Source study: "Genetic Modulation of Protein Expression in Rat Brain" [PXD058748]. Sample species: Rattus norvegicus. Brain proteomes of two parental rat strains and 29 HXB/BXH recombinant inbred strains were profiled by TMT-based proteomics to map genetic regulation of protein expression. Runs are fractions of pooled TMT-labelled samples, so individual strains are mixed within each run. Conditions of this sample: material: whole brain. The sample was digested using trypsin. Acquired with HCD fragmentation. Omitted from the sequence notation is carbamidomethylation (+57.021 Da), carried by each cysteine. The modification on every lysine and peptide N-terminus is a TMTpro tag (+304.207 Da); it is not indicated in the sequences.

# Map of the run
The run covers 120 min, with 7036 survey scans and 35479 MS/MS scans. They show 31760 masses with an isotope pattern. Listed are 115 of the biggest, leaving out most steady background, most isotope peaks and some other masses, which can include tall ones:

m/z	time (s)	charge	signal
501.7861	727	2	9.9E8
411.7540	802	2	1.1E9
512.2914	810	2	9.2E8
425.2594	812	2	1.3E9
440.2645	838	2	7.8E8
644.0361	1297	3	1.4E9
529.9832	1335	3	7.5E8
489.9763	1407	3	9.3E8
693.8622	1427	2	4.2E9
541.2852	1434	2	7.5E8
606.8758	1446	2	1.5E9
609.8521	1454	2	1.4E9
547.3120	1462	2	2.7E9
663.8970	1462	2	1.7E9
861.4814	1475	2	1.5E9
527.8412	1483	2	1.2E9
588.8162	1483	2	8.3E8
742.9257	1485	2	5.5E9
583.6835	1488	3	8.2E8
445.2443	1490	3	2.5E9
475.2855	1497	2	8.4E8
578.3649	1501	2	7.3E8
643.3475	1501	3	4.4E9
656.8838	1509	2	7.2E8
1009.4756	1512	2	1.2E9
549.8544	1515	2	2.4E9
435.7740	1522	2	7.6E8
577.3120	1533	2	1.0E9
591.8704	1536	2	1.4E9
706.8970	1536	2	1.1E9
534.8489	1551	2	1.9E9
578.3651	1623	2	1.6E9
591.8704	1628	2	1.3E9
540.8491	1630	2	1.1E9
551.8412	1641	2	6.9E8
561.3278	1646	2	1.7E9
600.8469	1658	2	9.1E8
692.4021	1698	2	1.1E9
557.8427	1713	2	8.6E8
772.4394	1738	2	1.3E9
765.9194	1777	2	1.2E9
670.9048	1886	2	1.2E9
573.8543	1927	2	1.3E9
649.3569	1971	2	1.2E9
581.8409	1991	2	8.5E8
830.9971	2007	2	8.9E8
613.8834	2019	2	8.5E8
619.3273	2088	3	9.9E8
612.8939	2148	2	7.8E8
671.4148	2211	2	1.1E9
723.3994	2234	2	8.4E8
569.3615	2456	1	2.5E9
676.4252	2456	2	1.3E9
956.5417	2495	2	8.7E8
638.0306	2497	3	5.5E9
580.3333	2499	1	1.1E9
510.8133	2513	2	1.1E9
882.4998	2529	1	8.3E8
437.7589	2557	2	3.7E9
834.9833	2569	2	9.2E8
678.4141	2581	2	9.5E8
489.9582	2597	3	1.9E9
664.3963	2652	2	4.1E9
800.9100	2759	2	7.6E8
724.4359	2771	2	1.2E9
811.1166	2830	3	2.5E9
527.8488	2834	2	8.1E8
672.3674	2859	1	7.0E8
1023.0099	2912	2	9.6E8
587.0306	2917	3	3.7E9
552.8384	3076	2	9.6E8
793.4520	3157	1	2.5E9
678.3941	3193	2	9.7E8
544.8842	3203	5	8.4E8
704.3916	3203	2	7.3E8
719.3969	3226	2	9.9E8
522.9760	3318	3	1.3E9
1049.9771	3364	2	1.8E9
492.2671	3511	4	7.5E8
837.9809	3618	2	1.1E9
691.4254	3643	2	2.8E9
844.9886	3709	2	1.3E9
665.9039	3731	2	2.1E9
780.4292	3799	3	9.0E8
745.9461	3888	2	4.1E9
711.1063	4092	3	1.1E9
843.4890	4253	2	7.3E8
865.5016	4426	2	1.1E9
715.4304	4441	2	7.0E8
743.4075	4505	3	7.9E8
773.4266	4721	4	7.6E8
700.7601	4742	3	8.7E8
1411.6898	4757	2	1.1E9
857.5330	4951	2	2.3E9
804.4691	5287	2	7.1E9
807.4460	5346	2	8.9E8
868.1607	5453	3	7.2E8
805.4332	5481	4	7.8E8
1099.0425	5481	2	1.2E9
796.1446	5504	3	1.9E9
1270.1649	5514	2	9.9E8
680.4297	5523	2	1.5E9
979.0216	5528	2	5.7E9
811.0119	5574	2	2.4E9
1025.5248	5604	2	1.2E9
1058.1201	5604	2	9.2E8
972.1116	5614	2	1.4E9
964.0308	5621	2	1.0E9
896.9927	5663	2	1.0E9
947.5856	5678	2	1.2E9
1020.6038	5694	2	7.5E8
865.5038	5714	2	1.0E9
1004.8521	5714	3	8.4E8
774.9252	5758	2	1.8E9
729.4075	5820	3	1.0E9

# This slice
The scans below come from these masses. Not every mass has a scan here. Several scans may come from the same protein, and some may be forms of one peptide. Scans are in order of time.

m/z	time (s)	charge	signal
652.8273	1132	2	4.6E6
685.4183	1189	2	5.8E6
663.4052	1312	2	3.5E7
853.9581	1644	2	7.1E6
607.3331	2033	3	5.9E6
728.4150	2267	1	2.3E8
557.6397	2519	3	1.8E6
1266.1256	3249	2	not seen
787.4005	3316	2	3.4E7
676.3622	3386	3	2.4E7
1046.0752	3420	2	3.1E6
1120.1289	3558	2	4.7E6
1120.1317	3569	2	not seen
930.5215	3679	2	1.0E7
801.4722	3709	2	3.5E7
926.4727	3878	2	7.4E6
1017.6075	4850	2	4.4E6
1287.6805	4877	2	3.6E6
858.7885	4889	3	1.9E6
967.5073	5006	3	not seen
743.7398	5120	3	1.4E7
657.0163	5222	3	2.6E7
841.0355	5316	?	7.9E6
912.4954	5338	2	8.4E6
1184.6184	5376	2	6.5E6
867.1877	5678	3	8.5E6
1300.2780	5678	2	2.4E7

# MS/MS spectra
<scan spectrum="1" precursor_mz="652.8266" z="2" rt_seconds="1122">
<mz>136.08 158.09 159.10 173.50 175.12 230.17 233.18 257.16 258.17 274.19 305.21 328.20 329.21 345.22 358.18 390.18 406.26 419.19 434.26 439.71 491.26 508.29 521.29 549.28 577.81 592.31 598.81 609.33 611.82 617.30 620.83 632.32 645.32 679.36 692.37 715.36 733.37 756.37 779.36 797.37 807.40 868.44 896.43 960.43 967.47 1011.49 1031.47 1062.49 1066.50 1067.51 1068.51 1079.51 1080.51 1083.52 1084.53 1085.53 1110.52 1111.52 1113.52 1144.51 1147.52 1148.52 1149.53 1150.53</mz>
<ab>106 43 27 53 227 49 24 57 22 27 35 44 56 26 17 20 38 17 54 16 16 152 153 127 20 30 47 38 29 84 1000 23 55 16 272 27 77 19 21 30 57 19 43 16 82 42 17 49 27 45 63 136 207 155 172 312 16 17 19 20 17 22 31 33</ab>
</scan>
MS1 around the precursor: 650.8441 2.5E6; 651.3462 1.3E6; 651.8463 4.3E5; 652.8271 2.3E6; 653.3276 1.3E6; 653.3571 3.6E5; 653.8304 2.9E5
Sequence: EDM[Oxidation]TYAVR - confident
Fragment annotation: 620.83 [p-CH4SO²⁺] | 692.37 [y6-CH4SO] | 175.12 [y1] | 521.29 [a2] | 508.29 [y4] | 549.28 [b2] | 136.08 [Imm-Y] | 967.47 [b6-CH4SO] | 733.37 [b4-CH4SO] | 807.40 [y7-CH4SO] | 257.16 [y2-NH3] | 434.26 [b1] | 328.20 [y3-NH3] | 158.09 [y1-NH3] | 896.43 [b5-CH4SO] | 406.26 [a1] | 609.33 [y5] | 305.21 [tag ion] | 797.37 [b4] | 592.31 [y5-NH3] | 274.19 [y2] | 345.22 [y3] | 632.32 [b3-CH4SO] | 779.36 [b4-H2O] | 756.37 [y6] | 1031.47 [b6] | 491.26 [y4-NH3] | 960.43 [b5]

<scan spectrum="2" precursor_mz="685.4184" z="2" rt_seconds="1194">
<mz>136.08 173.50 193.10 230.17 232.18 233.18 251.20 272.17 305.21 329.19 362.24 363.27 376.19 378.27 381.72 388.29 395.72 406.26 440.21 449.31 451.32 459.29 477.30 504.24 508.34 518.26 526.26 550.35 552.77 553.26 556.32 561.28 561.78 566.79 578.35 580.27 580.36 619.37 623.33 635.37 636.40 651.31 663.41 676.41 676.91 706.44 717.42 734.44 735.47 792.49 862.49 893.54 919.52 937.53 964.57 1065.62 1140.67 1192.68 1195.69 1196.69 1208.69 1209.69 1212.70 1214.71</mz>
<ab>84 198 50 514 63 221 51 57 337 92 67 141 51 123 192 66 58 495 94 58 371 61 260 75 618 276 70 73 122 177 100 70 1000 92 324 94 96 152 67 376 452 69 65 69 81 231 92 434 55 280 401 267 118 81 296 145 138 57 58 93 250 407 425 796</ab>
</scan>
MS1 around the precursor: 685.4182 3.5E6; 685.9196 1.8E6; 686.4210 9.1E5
Sequence: TATGVQGK - confident
Fragment annotation: 508.34 [y2] | 406.26 [b1] | 636.40 [y3] | 734.44 [b5] | 862.49 [b6] | 635.37 [b4] | 451.32 [y1] | 305.21 [tag ion] | 578.35 [b3] | 964.57 [y7] | 792.49 [y5] | 893.54 [y6] | 477.30 [b2] | 706.44 [a5] | 619.37 [y3-NH3] | 378.27 [a1] | 919.52 [b7] | 676.91 [p-NH3²⁺] | 550.35 [a3] | 676.41 [p-H2O²⁺] | 459.29 [b2-H2O] | 449.31 [a2] | 735.47 [y4]

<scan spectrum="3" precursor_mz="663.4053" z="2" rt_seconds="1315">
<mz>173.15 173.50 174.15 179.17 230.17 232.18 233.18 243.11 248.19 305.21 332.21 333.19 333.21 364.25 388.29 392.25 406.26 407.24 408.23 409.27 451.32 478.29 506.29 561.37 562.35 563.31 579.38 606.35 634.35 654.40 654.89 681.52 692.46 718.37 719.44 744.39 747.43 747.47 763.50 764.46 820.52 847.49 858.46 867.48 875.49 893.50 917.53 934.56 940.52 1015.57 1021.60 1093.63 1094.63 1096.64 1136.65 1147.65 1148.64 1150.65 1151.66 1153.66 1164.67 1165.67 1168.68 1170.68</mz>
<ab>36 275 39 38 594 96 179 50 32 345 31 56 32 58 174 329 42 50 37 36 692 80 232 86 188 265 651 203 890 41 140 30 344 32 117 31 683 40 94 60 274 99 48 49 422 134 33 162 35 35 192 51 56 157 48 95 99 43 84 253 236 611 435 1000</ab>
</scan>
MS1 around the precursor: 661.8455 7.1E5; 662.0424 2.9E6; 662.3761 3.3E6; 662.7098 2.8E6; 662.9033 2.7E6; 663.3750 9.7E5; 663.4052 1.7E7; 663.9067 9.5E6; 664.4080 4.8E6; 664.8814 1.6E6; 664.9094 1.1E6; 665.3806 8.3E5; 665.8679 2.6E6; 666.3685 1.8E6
Sequence: SNGAIQK - confident
Fragment annotation: 634.35 [b4] | 451.32 [y1] | 747.43 [b5] | 579.38 [y2] | 875.49 [b6] | 305.21 [tag ion] | 692.46 [y3] | 392.25 [b1] | 820.52 [y5] | 563.31 [b3] | 506.29 [b2] | 606.35 [a4] | 562.35 [y2-NH3] | 934.56 [y6] | 654.89 [p-NH3²⁺] | 719.44 [a5] | 847.49 [a6] | 763.50 [y4] | 561.37 [y2-H2O] | 478.29 [a2] | 364.25 [a1] | 243.11 [internal NGA] | 858.46 [b6-NH3] | 654.40 [p-H2O²⁺] | 917.53 [y6-NH3]

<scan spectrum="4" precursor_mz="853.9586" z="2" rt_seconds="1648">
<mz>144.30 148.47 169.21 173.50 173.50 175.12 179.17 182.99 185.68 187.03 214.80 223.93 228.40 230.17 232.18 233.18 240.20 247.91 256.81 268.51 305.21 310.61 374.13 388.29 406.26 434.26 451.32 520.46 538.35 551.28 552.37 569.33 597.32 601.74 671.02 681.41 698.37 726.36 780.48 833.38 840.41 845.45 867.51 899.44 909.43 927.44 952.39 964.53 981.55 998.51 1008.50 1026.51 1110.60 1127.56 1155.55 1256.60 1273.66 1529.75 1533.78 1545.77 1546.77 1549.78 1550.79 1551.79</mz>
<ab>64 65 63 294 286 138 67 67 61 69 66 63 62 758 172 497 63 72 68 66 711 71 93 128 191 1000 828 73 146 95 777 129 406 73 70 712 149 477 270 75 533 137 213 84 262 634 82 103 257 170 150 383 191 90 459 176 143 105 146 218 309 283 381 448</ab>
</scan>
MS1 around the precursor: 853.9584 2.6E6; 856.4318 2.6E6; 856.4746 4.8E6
Sequence: EYENSVETK - confident
Fragment annotation: 434.26 [b1] | 451.32 [y1] | 552.37 [y2] | 681.41 [y3] | 305.21 [tag ion] | 927.44 [b5] | 840.41 [b4] | 726.36 [b3] | 1155.55 [b7] | 597.32 [b2] | 1026.51 [b6] | 780.48 [y4] | 909.43 [b5-H2O] | 981.55 [y6] | 867.51 [y5] | 1110.60 [y7] | 406.26 [a1] | 1256.60 [b8] | 998.51 [a6] | 1008.50 [b6-H2O] | 698.37 [a3] | 1273.66 [y8] | 845.45 [p-NH3²⁺] | 569.33 [a2] | 964.53 [y6-NH3] | 1127.56 [a7] | 899.44 [a5]

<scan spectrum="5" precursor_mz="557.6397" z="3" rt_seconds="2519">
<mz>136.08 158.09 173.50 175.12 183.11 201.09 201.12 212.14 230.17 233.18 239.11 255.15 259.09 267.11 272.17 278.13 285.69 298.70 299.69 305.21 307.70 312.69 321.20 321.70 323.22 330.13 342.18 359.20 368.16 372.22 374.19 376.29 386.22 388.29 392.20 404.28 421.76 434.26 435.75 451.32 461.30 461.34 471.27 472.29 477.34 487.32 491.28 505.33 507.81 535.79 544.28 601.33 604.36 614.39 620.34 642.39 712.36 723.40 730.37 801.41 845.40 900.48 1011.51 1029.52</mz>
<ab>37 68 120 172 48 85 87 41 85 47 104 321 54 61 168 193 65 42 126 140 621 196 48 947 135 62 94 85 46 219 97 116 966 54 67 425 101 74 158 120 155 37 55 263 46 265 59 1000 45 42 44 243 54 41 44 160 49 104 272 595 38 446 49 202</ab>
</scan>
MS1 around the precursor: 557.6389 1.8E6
Sequence: VTHEVAEELSPR - confident
Fragment annotation: 505.33 [b2] | 386.22 [b4²⁺] | 321.70 [b3²⁺] | 801.41 [y7] | 900.48 [y8] | 404.28 [b1] | 255.15 [y2-NH3] | 730.37 [y6] | 487.32 [b2-H2O] | 472.29 [y4] | 601.33 [y5] | 1029.52 [y9] | 312.69 [b3-H2O²⁺] | 175.12 [y1] | 272.17 [y2] | 642.39 [b3] | 435.75 [b5²⁺] | 305.21 [tag ion] | 376.29 [a1] | 239.11 [internal TH] | 342.18 [y3-NH3] | 201.12 [internal LS] | 359.20 [y3] | 201.09 [internal AE] | 158.09 [y1-NH3] | 330.13 [internal AEE] | 267.11 [internal HE] | 471.27 [b6²⁺] | 259.09 [internal EE] | 1011.51 [y9-H2O] | 712.36 [y6-H2O] | 183.11 [internal LS-H2O] | 368.16 [internal THE] | 477.34 [a2] | 535.79 [b7²⁺] | 614.39 [a3]

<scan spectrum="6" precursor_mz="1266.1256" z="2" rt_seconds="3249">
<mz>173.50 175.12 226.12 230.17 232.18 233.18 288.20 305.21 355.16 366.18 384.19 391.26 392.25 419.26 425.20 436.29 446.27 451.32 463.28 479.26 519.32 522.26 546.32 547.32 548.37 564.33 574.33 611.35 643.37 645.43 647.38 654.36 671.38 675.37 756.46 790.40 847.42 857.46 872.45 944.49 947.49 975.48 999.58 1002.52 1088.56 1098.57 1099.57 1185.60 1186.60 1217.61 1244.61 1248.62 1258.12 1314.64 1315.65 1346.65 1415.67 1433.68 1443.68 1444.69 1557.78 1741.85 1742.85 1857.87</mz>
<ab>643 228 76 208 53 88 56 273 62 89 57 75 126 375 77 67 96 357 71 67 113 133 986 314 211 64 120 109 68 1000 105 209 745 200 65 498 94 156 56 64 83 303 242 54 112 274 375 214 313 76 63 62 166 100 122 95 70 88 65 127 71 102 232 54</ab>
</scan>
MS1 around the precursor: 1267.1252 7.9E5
Sequence: NQQDGQLEESPGSWPGAGTIR - confident
Fragment annotation: 671.38 [y7] | 790.40 [b4] | 419.26 [b1] | 1099.57 [y11 13C] | 547.32 [b2] | 1186.60 [y12 13C] | 975.48 [b6] | 1098.57 [y11] | 305.21 [tag ion] | 175.12 [y1] | 1185.60 [y12] | 654.36 [y7-NH3] | 675.37 [b3] | 857.46 [y8] | 1315.65 [y13 13C] | 574.33 [y6] | 519.32 [a2] | 1088.56 [b7] | 647.38 [a3] | 1741.85 [y17] | 1314.64 [y13] | 446.27 [y4] | 1346.65 [b9] | 847.42 [b5] | 1433.68 [b10] | 947.49 [a6] | 226.12 [internal PGA] | 1217.61 [b8] | 391.26 [a1] | 1415.67 [b10-H2O] | 1443.68 [y14] | 944.49 [y9] | 384.19 [internal PGAGT] | 288.20 [y2]

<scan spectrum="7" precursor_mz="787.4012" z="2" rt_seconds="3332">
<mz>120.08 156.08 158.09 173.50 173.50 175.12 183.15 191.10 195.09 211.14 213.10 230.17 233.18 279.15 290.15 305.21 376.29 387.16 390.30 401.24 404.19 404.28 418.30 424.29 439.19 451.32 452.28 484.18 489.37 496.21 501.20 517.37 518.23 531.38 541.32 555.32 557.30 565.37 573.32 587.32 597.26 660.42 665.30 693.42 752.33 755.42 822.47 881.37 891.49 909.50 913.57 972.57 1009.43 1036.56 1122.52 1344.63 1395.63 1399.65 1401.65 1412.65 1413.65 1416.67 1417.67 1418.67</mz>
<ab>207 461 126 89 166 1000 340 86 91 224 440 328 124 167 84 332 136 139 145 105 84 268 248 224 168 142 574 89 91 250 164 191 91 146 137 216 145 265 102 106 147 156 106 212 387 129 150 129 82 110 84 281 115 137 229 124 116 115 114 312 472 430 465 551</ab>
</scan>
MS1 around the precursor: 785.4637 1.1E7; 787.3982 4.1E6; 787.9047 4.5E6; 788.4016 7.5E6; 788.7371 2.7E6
Sequence: FLQESFNNDR - confident
Fragment annotation: 175.12 [y1] | 452.28 [b1] | 752.33 [y6] | 305.21 [tag ion] | 565.37 [b2] | 496.21 [y8-H2O²⁺] | 1122.52 [y9] | 424.29 [a1] | 693.42 [b3] | 120.08 [Imm-F] | 501.20 [y4-NH3] | 822.47 [b4] | 387.16 [y3-NH3] | 881.37 [y7] | 158.09 [y1-NH3] | 1009.43 [y8] | 909.50 [b5] | 665.30 [y5] | 518.23 [y4] | 404.19 [y3] | 290.15 [y2] | 891.49 [b5-H2O]

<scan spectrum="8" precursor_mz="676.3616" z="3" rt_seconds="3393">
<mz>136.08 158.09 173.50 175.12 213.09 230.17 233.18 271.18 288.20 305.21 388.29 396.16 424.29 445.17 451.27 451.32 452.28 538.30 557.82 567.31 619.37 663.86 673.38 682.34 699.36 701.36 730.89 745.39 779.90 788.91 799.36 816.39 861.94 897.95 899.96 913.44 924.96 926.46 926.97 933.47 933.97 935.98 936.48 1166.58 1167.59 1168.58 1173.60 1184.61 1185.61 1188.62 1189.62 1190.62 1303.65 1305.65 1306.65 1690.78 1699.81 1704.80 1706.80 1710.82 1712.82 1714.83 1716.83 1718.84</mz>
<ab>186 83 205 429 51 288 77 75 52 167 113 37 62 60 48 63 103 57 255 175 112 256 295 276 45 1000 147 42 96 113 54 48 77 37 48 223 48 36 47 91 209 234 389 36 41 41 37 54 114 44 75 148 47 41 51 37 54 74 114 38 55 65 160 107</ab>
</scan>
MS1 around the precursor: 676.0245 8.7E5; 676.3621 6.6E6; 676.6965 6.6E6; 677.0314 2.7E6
Sequence: FDDKPDYSYLR - confident
Fragment annotation: 701.36 [y5] | 175.12 [y1] | 673.38 [y8²⁺] | 682.34 [b3] | 663.86 [b6²⁺] | 557.82 [b4²⁺] | 913.44 [y7] | 136.08 [Imm-Y] | 567.31 [b2] | 305.21 [tag ion] | 730.89 [y9²⁺] | 788.91 [b8²⁺] | 452.28 [b1] | 779.90 [b8-H2O²⁺] | 158.09 [y1-NH3] | 861.94 [b9-NH3²⁺] | 271.18 [y2-NH3] | 424.29 [a1] | 538.30 [y4] | 799.36 [y6-NH3] | 288.20 [y2] | 213.09 [internal PD] | 451.27 [y3] | 816.39 [y6] | 745.39 [b7²⁺]

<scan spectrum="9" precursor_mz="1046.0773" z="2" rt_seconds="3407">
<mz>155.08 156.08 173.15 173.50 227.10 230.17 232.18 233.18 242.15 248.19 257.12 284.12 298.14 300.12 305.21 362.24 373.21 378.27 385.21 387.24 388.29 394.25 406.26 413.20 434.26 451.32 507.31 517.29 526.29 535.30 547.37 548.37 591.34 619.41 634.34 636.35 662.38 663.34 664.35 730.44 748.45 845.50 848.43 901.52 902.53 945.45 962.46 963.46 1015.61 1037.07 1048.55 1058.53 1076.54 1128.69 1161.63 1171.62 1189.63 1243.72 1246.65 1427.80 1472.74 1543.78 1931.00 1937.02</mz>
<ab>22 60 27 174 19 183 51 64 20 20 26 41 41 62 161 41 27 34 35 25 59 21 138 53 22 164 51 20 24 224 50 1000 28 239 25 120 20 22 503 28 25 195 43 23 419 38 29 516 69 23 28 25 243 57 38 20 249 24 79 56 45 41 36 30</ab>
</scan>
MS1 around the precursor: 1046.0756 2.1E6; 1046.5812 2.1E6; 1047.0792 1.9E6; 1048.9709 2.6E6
Sequence: TEEPSDLIGPEAPK - confident
Fragment annotation: 548.37 [y2] | 963.46 [b6] | 664.35 [b3] | 902.53 [y6] | 1189.63 [b8] | 1076.54 [b7] | 619.41 [y3] | 535.30 [b2] | 845.50 [y5] | 451.32 [y1] | 305.21 [tag ion] | 406.26 [b1] | 636.35 [a3] | 1246.65 [b9] | 1015.61 [y7] | 300.12 [internal PSD] | 1128.69 [y8] | 1427.80 [y11] | 413.20 [internal PSDL] | 507.31 [a2] | 1472.74 [b11] | 848.43 [b5] | 284.12 [internal GPE] | 1543.78 [b12] | 298.14 [internal PEA] | 945.45 [b6-H2O] | 1161.63 [a8] | 378.27 [a1] | 1048.55 [a7] | 730.44 [y4-H2O] | 1058.53 [b7-H2O] | 748.45 [y4] | 1243.72 [y9] | 526.29 [internal PSDLI] | 1037.07 [p-H2O²⁺] | 155.08 [internal GP] | 517.29 [b2-H2O] | 1171.62 [b8-H2O] | 227.10 [internal EP]

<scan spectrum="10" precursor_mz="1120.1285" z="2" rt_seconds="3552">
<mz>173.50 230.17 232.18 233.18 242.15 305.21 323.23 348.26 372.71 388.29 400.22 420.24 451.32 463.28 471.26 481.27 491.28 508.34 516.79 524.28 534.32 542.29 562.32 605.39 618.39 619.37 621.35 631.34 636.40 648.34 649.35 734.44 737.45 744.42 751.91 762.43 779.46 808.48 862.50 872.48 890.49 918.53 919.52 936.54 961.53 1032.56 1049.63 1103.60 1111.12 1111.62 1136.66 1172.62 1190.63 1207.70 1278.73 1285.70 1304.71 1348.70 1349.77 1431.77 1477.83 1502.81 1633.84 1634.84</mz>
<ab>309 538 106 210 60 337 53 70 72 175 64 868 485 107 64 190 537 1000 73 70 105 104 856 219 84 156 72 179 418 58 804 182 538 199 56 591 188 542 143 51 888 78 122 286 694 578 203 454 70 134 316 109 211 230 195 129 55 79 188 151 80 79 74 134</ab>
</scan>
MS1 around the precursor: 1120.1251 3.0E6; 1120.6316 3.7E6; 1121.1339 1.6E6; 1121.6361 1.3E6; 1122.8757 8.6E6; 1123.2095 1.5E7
Sequence: DAASLQAAASLQATQGK - confident
Fragment annotation: 508.34 [y2] | 890.49 [b6] | 420.24 [b1] | 562.32 [b3] | 649.35 [b4] | 961.53 [b7] | 762.43 [b5] | 1032.56 [b8] | 808.48 [y5] | 737.45 [y4] | 491.28 [b2] | 451.32 [y1] | 1103.60 [b9] | 636.40 [y3] | 305.21 [tag ion] | 1136.66 [y8] | 936.54 [y6] | 1207.70 [y9] | 1190.63 [b10] | 1049.63 [y7] | 744.42 [b5-H2O] | 1278.73 [y10] | 1349.77 [y11] | 734.44 [a5] | 631.34 [b4-H2O] | 619.37 [y3-NH3] | 1431.77 [b12] | 862.50 [a6] | 1111.62 [p-NH3²⁺] | 1285.70 [b11-H2O] | 919.52 [y6-NH3] | 1172.62 [b10-H2O] | 463.28 [a2] | 534.32 [a3] | 618.39 [y3-H2O] | 1477.83 [y12] | 1502.81 [b13] | 918.53 [y6-H2O] | 621.35 [a4] | 1111.12 [p-H2O²⁺] | 400.22 [internal ASLQ] | 242.15 [internal LQ] | 872.48 [b6-H2O]

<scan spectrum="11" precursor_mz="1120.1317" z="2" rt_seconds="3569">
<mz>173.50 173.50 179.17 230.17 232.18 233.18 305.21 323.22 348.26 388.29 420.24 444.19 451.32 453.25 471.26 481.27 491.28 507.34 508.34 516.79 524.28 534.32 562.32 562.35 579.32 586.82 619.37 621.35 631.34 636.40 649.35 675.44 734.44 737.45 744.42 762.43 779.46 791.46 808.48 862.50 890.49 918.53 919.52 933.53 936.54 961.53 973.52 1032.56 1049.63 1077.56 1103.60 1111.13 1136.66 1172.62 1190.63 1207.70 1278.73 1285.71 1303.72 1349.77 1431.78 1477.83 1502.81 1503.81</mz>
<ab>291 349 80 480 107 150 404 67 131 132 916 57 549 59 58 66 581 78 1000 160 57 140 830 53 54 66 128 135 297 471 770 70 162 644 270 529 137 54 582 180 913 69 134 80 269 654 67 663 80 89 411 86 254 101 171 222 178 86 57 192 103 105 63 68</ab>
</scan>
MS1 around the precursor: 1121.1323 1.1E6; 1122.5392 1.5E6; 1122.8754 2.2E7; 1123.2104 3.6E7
The same precursor as scan 10 and at about the same time. The peaks in common include scan 10's y5, y6, y7, y8, y9, y10, y11 and y12.
Sequence: DAASLQAAASLQATQGK - confident
Fragment annotation: 508.34 [y2] | 420.24 [b1] | 890.49 [b6] | 562.32 [b3] | 649.35 [b4] | 1032.56 [b8] | 961.53 [b7] | 737.45 [y4] | 808.48 [y5] | 491.28 [b2] | 451.32 [y1] | 762.43 [b5] | 636.40 [y3] | 1103.60 [b9] | 305.21 [tag ion] | 631.34 [b4-H2O] | 744.42 [b5-H2O] | 936.54 [y6] | 1136.66 [y8] | 1207.70 [y9] | 1349.77 [y11] | 862.50 [a6] | 1278.73 [y10] | 1190.63 [b10] | 734.44 [a5] | 534.32 [a3] | 621.35 [a4] | 919.52 [y6-NH3] | 619.37 [y3-NH3] | 1477.83 [y12] | 1431.78 [b12] | 1172.62 [b10-H2O] | 1111.13 [p-H2O²⁺] | 1285.71 [b11-H2O] | 1049.63 [y7] | 933.53 [a7] | 918.53 [y6-H2O] | 1503.81 [b13 13C] | 1502.81 [b13] | 1303.72 [b11] | 791.46 [y5-NH3]

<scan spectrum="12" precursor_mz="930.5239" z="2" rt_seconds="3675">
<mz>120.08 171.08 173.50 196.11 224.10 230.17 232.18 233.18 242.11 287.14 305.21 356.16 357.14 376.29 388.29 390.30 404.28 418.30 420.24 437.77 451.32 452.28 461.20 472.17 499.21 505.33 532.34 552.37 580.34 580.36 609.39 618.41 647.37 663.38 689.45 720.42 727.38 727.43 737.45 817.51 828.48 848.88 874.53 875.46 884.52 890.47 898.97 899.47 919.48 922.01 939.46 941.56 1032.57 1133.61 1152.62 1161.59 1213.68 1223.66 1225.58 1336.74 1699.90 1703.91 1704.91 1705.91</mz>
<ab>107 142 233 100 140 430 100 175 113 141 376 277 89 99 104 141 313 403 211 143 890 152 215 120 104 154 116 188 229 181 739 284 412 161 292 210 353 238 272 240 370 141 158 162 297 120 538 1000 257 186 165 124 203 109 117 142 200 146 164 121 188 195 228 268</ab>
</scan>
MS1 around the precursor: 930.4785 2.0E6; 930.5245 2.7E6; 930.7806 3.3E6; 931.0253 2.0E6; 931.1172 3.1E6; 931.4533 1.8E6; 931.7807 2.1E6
Sequence: LNDGSQITFEK - confident
Fragment annotation: 451.32 [y1] | 647.37 [b3] | 418.30 [b1] | 305.21 [tag ion] | 828.48 [y4] | 919.48 [b6] | 727.43 [y3] | 1032.57 [b7] | 1213.68 [y8] | 922.01 [p-NH3²⁺] | 580.36 [y2] | 390.30 [a1] | 941.56 [y5] | 532.34 [b2] | 1133.61 [b8] | 120.08 [Imm-F]

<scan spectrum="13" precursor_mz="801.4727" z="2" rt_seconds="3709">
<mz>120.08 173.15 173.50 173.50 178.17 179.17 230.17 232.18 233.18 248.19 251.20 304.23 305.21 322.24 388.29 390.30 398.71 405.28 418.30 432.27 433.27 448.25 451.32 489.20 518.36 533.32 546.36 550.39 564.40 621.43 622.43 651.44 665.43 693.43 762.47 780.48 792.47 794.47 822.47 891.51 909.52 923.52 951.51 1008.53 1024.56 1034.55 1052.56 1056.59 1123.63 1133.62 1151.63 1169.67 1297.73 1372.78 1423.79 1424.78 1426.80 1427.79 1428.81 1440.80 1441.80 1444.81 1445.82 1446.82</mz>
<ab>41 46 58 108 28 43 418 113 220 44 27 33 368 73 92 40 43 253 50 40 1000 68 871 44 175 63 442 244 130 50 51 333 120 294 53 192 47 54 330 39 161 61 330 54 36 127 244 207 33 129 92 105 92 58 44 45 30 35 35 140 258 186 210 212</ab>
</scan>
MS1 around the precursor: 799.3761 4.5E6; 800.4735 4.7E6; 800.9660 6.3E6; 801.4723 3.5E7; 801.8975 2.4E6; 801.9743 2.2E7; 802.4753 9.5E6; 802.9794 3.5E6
Sequence: QLFEETVK - confident
Fragment annotation: 433.27 [b1] | 451.32 [y1] | 546.36 [b2] | 305.21 [tag ion] | 651.44 [y3] | 822.47 [b4] | 951.51 [b5] | 693.43 [b3] | 405.28 [a1] | 550.39 [y2] | 1052.56 [b6] | 1056.59 [y6] | 780.48 [y4] | 518.36 [a2] | 909.52 [y5] | 1133.62 [b7-H2O] | 1034.55 [b6-H2O] | 665.43 [a3] | 1169.67 [y7] | 1151.63 [b7] | 923.52 [a5] | 794.47 [a4] | 762.47 [y4-H2O] | 792.47 [p-H2O²⁺] | 120.08 [Imm-F] | 891.51 [y5-H2O] | 1024.56 [a6] | 1123.63 [a7]

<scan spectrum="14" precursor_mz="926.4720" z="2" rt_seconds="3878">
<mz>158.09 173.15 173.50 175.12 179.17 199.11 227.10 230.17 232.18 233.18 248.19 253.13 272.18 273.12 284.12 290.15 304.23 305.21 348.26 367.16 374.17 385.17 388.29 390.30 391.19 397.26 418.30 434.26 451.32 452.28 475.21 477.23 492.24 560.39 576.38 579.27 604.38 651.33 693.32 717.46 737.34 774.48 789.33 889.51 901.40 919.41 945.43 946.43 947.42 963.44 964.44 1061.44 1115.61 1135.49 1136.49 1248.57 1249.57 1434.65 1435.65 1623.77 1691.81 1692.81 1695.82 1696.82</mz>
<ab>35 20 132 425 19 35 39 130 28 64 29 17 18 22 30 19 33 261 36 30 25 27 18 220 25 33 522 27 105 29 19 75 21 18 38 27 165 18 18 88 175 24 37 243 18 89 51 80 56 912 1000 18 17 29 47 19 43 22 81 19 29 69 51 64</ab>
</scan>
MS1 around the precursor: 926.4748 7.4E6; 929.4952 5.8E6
Sequence: LWLGDPEGTSTTDR - confident
Fragment annotation: 964.44 [y9 13C] | 963.44 [y9] | 418.30 [b1] | 175.12 [y1] | 305.21 [tag ion] | 889.51 [b5] | 390.30 [a1] | 737.34 [y7] | 604.38 [b2] | 717.46 [b3] | 945.43 [y9-H2O] | 227.10 [internal PE] | 576.38 [a2] | 199.11 [internal PE-CO] | 158.09 [y1-NH3] | 284.12 [internal PEG] | 1135.49 [y11] | 579.27 [y5] | 385.17 [internal PEGT] | 391.19 [y3] | 374.17 [y3-NH3] | 774.48 [b4] | 273.12 [y2-NH3] | 1434.65 [y13] | 492.24 [y4] | 1248.57 [y12] | 475.21 [y4-NH3] | 290.15 [y2] | 1061.44 [y10-NH3] | 1115.61 [b7]

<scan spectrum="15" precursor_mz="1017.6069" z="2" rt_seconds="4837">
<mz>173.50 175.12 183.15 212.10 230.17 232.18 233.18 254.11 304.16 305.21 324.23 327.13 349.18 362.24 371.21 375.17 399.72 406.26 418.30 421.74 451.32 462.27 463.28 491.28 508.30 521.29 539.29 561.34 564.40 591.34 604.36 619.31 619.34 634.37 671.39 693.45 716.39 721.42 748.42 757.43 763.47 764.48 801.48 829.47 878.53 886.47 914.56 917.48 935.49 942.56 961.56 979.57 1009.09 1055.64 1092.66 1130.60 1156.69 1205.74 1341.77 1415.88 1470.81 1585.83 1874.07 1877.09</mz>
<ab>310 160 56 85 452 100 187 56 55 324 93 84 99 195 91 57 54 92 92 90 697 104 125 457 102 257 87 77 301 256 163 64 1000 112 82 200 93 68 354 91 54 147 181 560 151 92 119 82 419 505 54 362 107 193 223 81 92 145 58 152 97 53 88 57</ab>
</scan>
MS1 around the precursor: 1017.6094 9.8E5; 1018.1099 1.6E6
Sequence: GEQPLLLTNAELK - confident
Fragment annotation: 619.34 [b3] | 451.32 [y1] | 829.47 [b5] | 942.56 [b6] | 491.28 [b2] | 979.57 [y6] | 305.21 [tag ion] | 564.40 [y2] | 591.34 [a3] | 1092.66 [y7] | 693.45 [y3] | 362.24 [b1] | 1055.64 [b7] | 801.48 [a5] | 1415.88 [y10] | 878.53 [y5] | 764.48 [y4] | 1205.74 [y8] | 463.28 [a2] | 914.56 [a6] | 1009.09 [p-NH3²⁺] | 1470.81 [b11] | 716.39 [b4] | 324.23 [internal PLL] | 1156.69 [b8] | 1341.77 [b10] | 961.56 [y6-H2O] | 763.47 [y11-H2O²⁺]

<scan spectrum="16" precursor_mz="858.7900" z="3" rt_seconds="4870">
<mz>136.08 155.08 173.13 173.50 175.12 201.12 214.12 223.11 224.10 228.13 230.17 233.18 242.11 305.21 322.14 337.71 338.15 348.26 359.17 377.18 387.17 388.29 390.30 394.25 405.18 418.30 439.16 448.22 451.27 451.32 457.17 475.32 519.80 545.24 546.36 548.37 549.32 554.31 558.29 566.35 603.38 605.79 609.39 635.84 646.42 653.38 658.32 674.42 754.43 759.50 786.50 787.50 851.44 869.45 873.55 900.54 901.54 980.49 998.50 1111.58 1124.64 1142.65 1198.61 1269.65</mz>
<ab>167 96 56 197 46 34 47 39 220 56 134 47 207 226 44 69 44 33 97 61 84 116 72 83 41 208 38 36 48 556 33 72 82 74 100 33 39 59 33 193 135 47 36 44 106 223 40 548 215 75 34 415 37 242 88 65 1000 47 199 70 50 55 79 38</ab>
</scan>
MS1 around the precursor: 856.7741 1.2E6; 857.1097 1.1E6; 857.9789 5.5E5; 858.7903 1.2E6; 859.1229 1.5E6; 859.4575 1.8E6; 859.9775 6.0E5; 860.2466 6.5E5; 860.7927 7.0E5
Sequence: LGAGALNPGSYASLEDTSDK - confident
Fragment annotation: 901.54 [b7] | 451.32 [y1] | 674.42 [b5] | 787.50 [b6] | 869.45 [y5] | 305.21 [tag ion] | 653.38 [y3] | 224.10 [internal PGS-H2O] | 754.43 [y4] | 418.30 [b1] | 242.11 [internal PGS] | 998.50 [y6] | 566.35 [y2] | 136.08 [Imm-Y] | 603.38 [b4] | 646.42 [a5] | 546.36 [b3] | 155.08 [internal PG] | 873.55 [a7] | 1198.61 [y8] | 759.50 [a6] | 475.32 [b2] | 390.30 [a1] | 1111.58 [y7] | 173.13 [internal SL-CO] | 228.13 [internal LN] | 1142.65 [b10] | 1124.64 [b10-H2O] | 980.49 [y6-H2O] | 322.14 [internal SYA] | 405.18 [internal PGSY] | 549.32 [y2-NH3] | 1269.65 [y9] | 851.44 [y5-H2O] | 201.12 [internal SL]

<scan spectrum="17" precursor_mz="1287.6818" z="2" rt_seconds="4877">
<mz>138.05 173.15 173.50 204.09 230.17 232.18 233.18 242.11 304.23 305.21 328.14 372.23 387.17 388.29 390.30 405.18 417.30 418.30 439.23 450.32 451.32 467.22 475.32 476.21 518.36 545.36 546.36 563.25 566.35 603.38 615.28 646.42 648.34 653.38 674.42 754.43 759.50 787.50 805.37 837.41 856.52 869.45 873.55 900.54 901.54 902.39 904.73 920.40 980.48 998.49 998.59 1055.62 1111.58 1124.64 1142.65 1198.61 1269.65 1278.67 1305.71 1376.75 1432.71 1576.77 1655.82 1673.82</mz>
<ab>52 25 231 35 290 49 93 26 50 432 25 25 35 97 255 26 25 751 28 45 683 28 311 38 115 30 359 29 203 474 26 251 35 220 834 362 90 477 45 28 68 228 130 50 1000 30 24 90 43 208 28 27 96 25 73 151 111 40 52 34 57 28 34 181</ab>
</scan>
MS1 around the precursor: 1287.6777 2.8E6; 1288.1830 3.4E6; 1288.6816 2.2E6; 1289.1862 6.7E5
Same neutral mass as scan 16, in a different charge state and at about the same time. Recurring here: that scan's y2, y3, y4, y5, y6, y7, y8 and y9.
Sequence: LGAGALNPGSYASLEDTSDK - confident
Fragment annotation: 901.54 [b7] | 674.42 [b5] | 418.30 [b1] | 451.32 [y1] | 787.50 [b6] | 603.38 [b4] | 305.21 [tag ion] | 754.43 [y4] | 546.36 [b3] | 475.32 [b2] | 390.30 [a1] | 646.42 [a5] | 869.45 [y5] | 653.38 [y3] | 998.49 [y6] | 566.35 [y2] | 1673.82 [y13] | 1198.61 [y8] | 873.55 [a7] | 518.36 [a3] | 1269.65 [y9] | 1111.58 [y7] | 759.50 [a6] | 1142.65 [b10] | 1432.71 [y10] | 1305.71 [b11] | 980.48 [y6-H2O] | 1278.67 [p-H2O²⁺] | 476.21 [internal PGSYA] | 1655.82 [y13-H2O] | 1376.75 [b12] | 563.25 [internal PGSYAS] | 998.59 [b8] | 1576.77 [y12] | 837.41 [y13²⁺] | 1055.62 [b9] | 405.18 [internal PGSY] | 242.11 [internal PGS] | 1124.64 [b10-H2O]

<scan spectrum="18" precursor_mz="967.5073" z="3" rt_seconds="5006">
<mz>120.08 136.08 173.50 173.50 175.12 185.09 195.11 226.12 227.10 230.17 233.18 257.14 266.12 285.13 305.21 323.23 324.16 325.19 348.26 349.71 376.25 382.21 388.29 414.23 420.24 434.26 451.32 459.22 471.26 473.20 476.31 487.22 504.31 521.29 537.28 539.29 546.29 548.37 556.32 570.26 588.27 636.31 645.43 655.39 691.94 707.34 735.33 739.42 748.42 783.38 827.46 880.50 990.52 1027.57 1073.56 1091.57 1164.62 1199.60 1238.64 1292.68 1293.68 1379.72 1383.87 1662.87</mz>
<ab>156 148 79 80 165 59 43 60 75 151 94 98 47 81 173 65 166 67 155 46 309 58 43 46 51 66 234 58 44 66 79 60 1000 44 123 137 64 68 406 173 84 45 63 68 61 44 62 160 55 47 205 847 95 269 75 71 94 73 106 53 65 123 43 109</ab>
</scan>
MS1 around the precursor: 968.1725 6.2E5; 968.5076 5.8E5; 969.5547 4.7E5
Sequence: AQPPEYTFPSVSGAHFPQVPGGAVR - confident
Fragment annotation: 504.31 [b2] | 880.50 [y9] | 556.32 [y6] | 376.25 [b1] | 1027.57 [y10] | 827.46 [b5] | 305.21 [tag ion] | 324.16 [internal PPE] | 175.12 [y1] | 120.08 [Imm-F] | 348.26 [a1] | 136.08 [Imm-Y] | 539.29 [y6-NH3] | 1379.72 [y14] | 1662.87 [y17] | 1238.64 [b8] | 257.14 [internal HF-CO] | 990.52 [b6] | 1164.62 [y11] | 588.27 [internal PPEYT] | 285.13 [internal HF] | 476.31 [a2] | 227.10 [internal PE] | 1073.56 [b7-H2O] | 1091.57 [b7] | 655.39 [y7] | 325.19 [internal PQV] | 1293.68 [y13 13C] | 735.33 [internal PPEYTF] | 487.22 [internal PPEY] | 226.12 [internal QP] | 185.09 [internal PS] | 382.21 [internal QVPG] | 1292.68 [y13] | 266.12 [internal GAH] | 195.11 [internal PP]

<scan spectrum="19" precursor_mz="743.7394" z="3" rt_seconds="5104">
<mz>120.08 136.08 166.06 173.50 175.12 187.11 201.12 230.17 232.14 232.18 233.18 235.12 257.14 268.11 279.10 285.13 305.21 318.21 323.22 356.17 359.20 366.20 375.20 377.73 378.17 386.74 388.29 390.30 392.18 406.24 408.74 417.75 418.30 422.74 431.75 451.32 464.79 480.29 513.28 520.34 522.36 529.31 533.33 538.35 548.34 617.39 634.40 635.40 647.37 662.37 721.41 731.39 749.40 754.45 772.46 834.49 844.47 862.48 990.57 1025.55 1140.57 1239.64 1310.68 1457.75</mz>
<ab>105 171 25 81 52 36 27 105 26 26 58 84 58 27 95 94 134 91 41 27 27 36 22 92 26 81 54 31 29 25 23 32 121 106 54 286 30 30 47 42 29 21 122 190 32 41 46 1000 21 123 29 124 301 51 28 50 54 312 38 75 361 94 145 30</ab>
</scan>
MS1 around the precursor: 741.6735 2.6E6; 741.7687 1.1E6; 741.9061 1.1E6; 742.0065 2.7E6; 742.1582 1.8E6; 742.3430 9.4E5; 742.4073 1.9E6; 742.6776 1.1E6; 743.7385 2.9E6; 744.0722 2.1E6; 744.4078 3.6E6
Sequence: LDESIYDVAFHPSK - confident
Fragment annotation: 635.40 [y3] | 1140.57 [b7] | 862.48 [b5] | 749.40 [b4] | 451.32 [y1] | 538.35 [y2] | 136.08 [Imm-Y] | 1310.68 [b9] | 305.21 [tag ion] | 731.39 [b4-H2O] | 662.37 [b3] | 533.33 [b2] | 418.30 [b1] | 120.08 [Imm-F] | 279.10 [internal YD] | 1239.64 [b8] | 285.13 [internal FH] | 377.73 [y4-H2O²⁺] | 318.21 [y3²⁺] | 235.12 [internal HP] | 386.74 [y4²⁺] | 1025.55 [b6] | 257.14 [internal FH-CO] | 844.47 [b5-H2O] | 754.45 [y4-H2O] | 834.49 [a5] | 520.34 [y2-H2O] | 617.39 [y3-H2O] | 990.57 [y6] | 390.30 [a1] | 1457.75 [b10] | 721.41 [a4] | 392.18 [internal IYD] | 772.46 [y4] | 201.12 [internal SI] | 356.17 [internal AFH] | 378.17 [internal YDV]

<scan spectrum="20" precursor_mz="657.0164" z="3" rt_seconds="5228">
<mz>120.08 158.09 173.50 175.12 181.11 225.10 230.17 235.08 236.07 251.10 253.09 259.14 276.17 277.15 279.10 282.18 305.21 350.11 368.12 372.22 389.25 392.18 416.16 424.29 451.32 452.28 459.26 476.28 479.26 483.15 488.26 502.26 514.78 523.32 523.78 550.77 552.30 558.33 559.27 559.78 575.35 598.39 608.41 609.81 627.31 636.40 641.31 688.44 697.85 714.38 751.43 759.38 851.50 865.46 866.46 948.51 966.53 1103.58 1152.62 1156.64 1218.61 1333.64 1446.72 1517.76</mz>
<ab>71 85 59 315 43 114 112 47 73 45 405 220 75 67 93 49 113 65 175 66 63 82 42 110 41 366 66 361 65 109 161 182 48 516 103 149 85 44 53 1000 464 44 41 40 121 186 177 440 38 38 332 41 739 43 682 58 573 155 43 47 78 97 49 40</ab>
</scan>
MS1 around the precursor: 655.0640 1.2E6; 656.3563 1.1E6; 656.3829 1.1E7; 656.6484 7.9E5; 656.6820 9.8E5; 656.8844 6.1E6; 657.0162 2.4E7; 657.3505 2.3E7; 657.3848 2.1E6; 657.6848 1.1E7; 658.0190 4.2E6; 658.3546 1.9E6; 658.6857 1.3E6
Sequence: FAIDDHDYLVSLTR - confident
Fragment annotation: 559.78 [b7²⁺] | 851.50 [y7] | 866.46 [b5] | 966.53 [y8] | 523.32 [b2] | 575.35 [y5] | 688.44 [y6] | 253.09 [internal DH] | 452.28 [b1] | 476.28 [y4] | 751.43 [b4] | 175.12 [y1] | 259.14 [y2-NH3] | 636.40 [b3] | 502.26 [b6²⁺] | 641.31 [b8²⁺] | 368.12 [internal DDH] | 1103.58 [y9] | 550.77 [b7-H2O²⁺] | 225.10 [internal DH-CO] | 305.21 [tag ion] | 424.29 [a1] | 483.15 [internal DDHD] | 1333.64 [y11] | 279.10 [internal DY] | 552.30 [y9²⁺] | 158.09 [y1-NH3] | 392.18 [internal DYL] | 1218.61 [y10] | 276.17 [y2] | 120.08 [Imm-F] | 277.15 [internal YL] | 459.26 [y4-NH3] | 372.22 [y3-NH3] | 389.25 [y3] | 948.51 [y8-H2O] | 1446.72 [y12] | 251.10 [internal DY-CO] | 558.33 [y5-NH3] | 416.16 [internal HDY] | 608.41 [a3] | 759.38 [y13²⁺] | 1517.76 [y13] | 609.81 [y10²⁺] | 697.85 [b9²⁺]

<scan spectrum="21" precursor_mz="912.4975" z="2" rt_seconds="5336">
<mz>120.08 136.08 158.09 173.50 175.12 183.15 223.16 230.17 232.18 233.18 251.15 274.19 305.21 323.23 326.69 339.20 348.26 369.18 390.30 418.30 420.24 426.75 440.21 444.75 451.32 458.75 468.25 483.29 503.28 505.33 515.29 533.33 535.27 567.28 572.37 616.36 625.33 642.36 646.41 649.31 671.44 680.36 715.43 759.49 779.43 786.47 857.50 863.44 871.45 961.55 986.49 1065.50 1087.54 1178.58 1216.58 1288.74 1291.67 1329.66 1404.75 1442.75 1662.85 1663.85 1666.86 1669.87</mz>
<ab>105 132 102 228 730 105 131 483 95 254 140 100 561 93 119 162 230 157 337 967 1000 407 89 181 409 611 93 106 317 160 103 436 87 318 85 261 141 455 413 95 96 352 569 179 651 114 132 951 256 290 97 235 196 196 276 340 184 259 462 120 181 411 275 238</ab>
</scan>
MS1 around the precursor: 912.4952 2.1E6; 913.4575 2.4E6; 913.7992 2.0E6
Sequence: DILLSDLTNCTVR - confident
Fragment annotation: 420.24 [b1] | 863.44 [y7] | 175.12 [y1] | 305.21 [tag ion] | 1404.75 [y12] | 533.33 [b2] | 646.41 [b3] | 961.55 [b6] | 1065.50 [y9] | 1178.58 [y10] | 1291.67 [y11] | 759.49 [b4] | 505.33 [a2] | 158.09 [y1-NH3] | 274.19 [y2] | 649.31 [y5] | 535.27 [y4]

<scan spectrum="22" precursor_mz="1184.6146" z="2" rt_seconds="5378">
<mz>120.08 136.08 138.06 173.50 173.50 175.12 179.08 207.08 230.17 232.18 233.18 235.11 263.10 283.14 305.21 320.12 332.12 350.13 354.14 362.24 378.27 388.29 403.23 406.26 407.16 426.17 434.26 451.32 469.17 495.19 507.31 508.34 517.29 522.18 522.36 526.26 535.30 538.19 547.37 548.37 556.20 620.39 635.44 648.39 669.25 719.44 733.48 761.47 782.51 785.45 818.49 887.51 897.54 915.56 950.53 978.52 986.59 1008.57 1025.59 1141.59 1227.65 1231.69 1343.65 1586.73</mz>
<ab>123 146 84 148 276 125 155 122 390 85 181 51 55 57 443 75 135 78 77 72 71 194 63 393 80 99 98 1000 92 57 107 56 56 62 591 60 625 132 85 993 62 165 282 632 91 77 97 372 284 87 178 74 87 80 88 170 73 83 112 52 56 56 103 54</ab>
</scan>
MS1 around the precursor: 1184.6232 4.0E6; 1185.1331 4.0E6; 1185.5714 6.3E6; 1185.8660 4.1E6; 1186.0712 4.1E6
Sequence: TELLGCYSDQDFLAK - fairly confident
Fragment annotation: 451.32 [y1] | 648.39 [b3] | 535.30 [b2] | 522.36 [y2] | 305.21 [tag ion] | 406.26 [b1] | 761.47 [b4] | 782.51 [y4] | 635.44 [y3] | 818.49 [b5] | 978.52 [b6] | 620.39 [a3] | 136.08 [Imm-Y] | 120.08 [Imm-F] | 1025.59 [y6] | 507.31 [a2] | 1343.65 [b9] | 733.48 [a4] | 950.53 [a6] | 897.54 [y5] | 1008.57 [y6-NH3] | 378.27 [a1] | 517.29 [b2-H2O] | 1227.65 [y8] | 263.10 [internal DF] | 1586.73 [b11] | 1141.59 [b7] | 235.11 [internal DF-CO]

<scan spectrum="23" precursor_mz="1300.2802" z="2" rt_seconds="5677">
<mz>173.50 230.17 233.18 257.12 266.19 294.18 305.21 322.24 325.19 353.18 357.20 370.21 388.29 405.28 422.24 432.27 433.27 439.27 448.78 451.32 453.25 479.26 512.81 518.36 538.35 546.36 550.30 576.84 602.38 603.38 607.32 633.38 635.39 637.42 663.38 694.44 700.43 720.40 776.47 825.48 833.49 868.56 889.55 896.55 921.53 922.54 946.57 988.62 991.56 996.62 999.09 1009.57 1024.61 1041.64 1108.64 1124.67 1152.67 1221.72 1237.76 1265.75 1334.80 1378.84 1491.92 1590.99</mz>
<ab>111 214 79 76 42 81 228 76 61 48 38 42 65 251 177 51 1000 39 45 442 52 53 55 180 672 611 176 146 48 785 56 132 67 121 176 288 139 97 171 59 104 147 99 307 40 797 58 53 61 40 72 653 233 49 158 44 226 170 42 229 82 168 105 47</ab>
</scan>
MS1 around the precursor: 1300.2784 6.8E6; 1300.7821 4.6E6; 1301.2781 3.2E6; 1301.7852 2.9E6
Sequence: QLGPPVQQIILVSPMGVSK - confident
Fragment annotation: 433.27 [b1] | 922.54 [y6] | 603.38 [b3] | 538.35 [y2] | 1009.57 [y7] | 546.36 [b2] | 451.32 [y1] | 896.55 [b6] | 694.44 [y4] | 405.28 [a1] | 1024.61 [b7] | 1265.75 [b9] | 305.21 [tag ion] | 1152.67 [b8] | 518.36 [a2] | 422.24 [internal PPVQ] | 550.30 [internal PPVQQ] | 663.38 [internal PPVQQI] | 1221.72 [y9] | 1378.84 [b10] | 1108.64 [y8] | 868.56 [a6] | 700.43 [b4] | 637.42 [y3] | 1491.92 [b11] | 1334.80 [y10] | 294.18 [internal PPV] | 257.12 [internal QQ] | 999.09 [y16²⁺] | 325.19 [internal PVQ] | 991.56 [y7-H2O] | 825.48 [y5] | 453.25 [internal PVQQ] | 1590.99 [b12] | 1124.67 [a8] | 1237.76 [a9] | 370.21 [internal QQI] | 996.62 [a7]

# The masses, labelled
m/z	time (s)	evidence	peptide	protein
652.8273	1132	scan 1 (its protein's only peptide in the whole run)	EDM[Oxidation]TYAVR	Srsf1 (rests on one peptide)
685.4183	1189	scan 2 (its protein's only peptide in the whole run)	TATGVQGK	Rabgap1 (rests on one peptide)
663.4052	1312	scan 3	SNGAIQK	Uso1
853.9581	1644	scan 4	EYENSVETK	Scaper
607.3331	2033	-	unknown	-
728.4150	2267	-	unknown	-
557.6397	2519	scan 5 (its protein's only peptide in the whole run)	VTHEVAEELSPR	Peak1 (rests on one peptide)
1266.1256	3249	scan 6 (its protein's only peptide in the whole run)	NQQDGQLEESPGSWPGAGTIR	Gmppa (rests on one peptide)
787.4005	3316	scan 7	FLQESFNNDR	Cul3
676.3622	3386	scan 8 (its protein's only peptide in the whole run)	FDDKPDYSYLR	Csnk1d (rests on one peptide)
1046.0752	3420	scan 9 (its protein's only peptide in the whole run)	TEEPSDLIGPEAPK	Nkap (rests on one peptide)
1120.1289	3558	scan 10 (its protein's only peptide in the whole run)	DAASLQAAASLQATQGK	C8h3orf18 (rests on one peptide)
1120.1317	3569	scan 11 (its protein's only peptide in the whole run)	DAASLQAAASLQATQGK	C8h3orf18 (rests on one peptide)
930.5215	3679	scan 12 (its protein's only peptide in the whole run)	LNDGSQITFEK	Aifm1 (rests on one peptide)
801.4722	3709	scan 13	QLFEETVK	Golga7b
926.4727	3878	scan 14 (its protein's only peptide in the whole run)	LWLGDPEGTSTTDR	Pex5 (rests on one peptide)
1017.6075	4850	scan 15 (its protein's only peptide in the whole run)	GEQPLLLTNAELK	Slc22a23 (rests on one peptide)
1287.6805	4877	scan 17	LGAGALNPGSYASLEDTSDK	Clasp2
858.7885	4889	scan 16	LGAGALNPGSYASLEDTSDK	Clasp2
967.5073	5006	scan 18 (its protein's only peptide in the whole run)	AQPPEYTFPSVSGAHFPQVPGGAVR	Pi4k2a (rests on one peptide)
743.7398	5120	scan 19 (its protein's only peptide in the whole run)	LDESIYDVAFHPSK	Strn3 (rests on one peptide)
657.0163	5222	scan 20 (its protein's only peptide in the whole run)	FAIDDHDYLVSLTR	Pip4k2c (rests on one peptide)
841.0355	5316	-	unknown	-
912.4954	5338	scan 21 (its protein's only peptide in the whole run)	DILLSDLTNCTVR	Tbcc (rests on one peptide)
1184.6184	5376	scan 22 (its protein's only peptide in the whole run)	TELLGCYSDQDFLAK	Miga2 (rests on one peptide)
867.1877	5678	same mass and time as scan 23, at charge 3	QLGPPVQQIILVSPMGVSK	Uso1
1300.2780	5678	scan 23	QLGPPVQQIILVSPMGVSK	Uso1

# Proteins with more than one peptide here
- Scans 3 and 23: 2 peptides of General vesicular transport factor p115 (Uso1, P41542). These scans cover residues 152-170 and 196-202 of its 959 residues.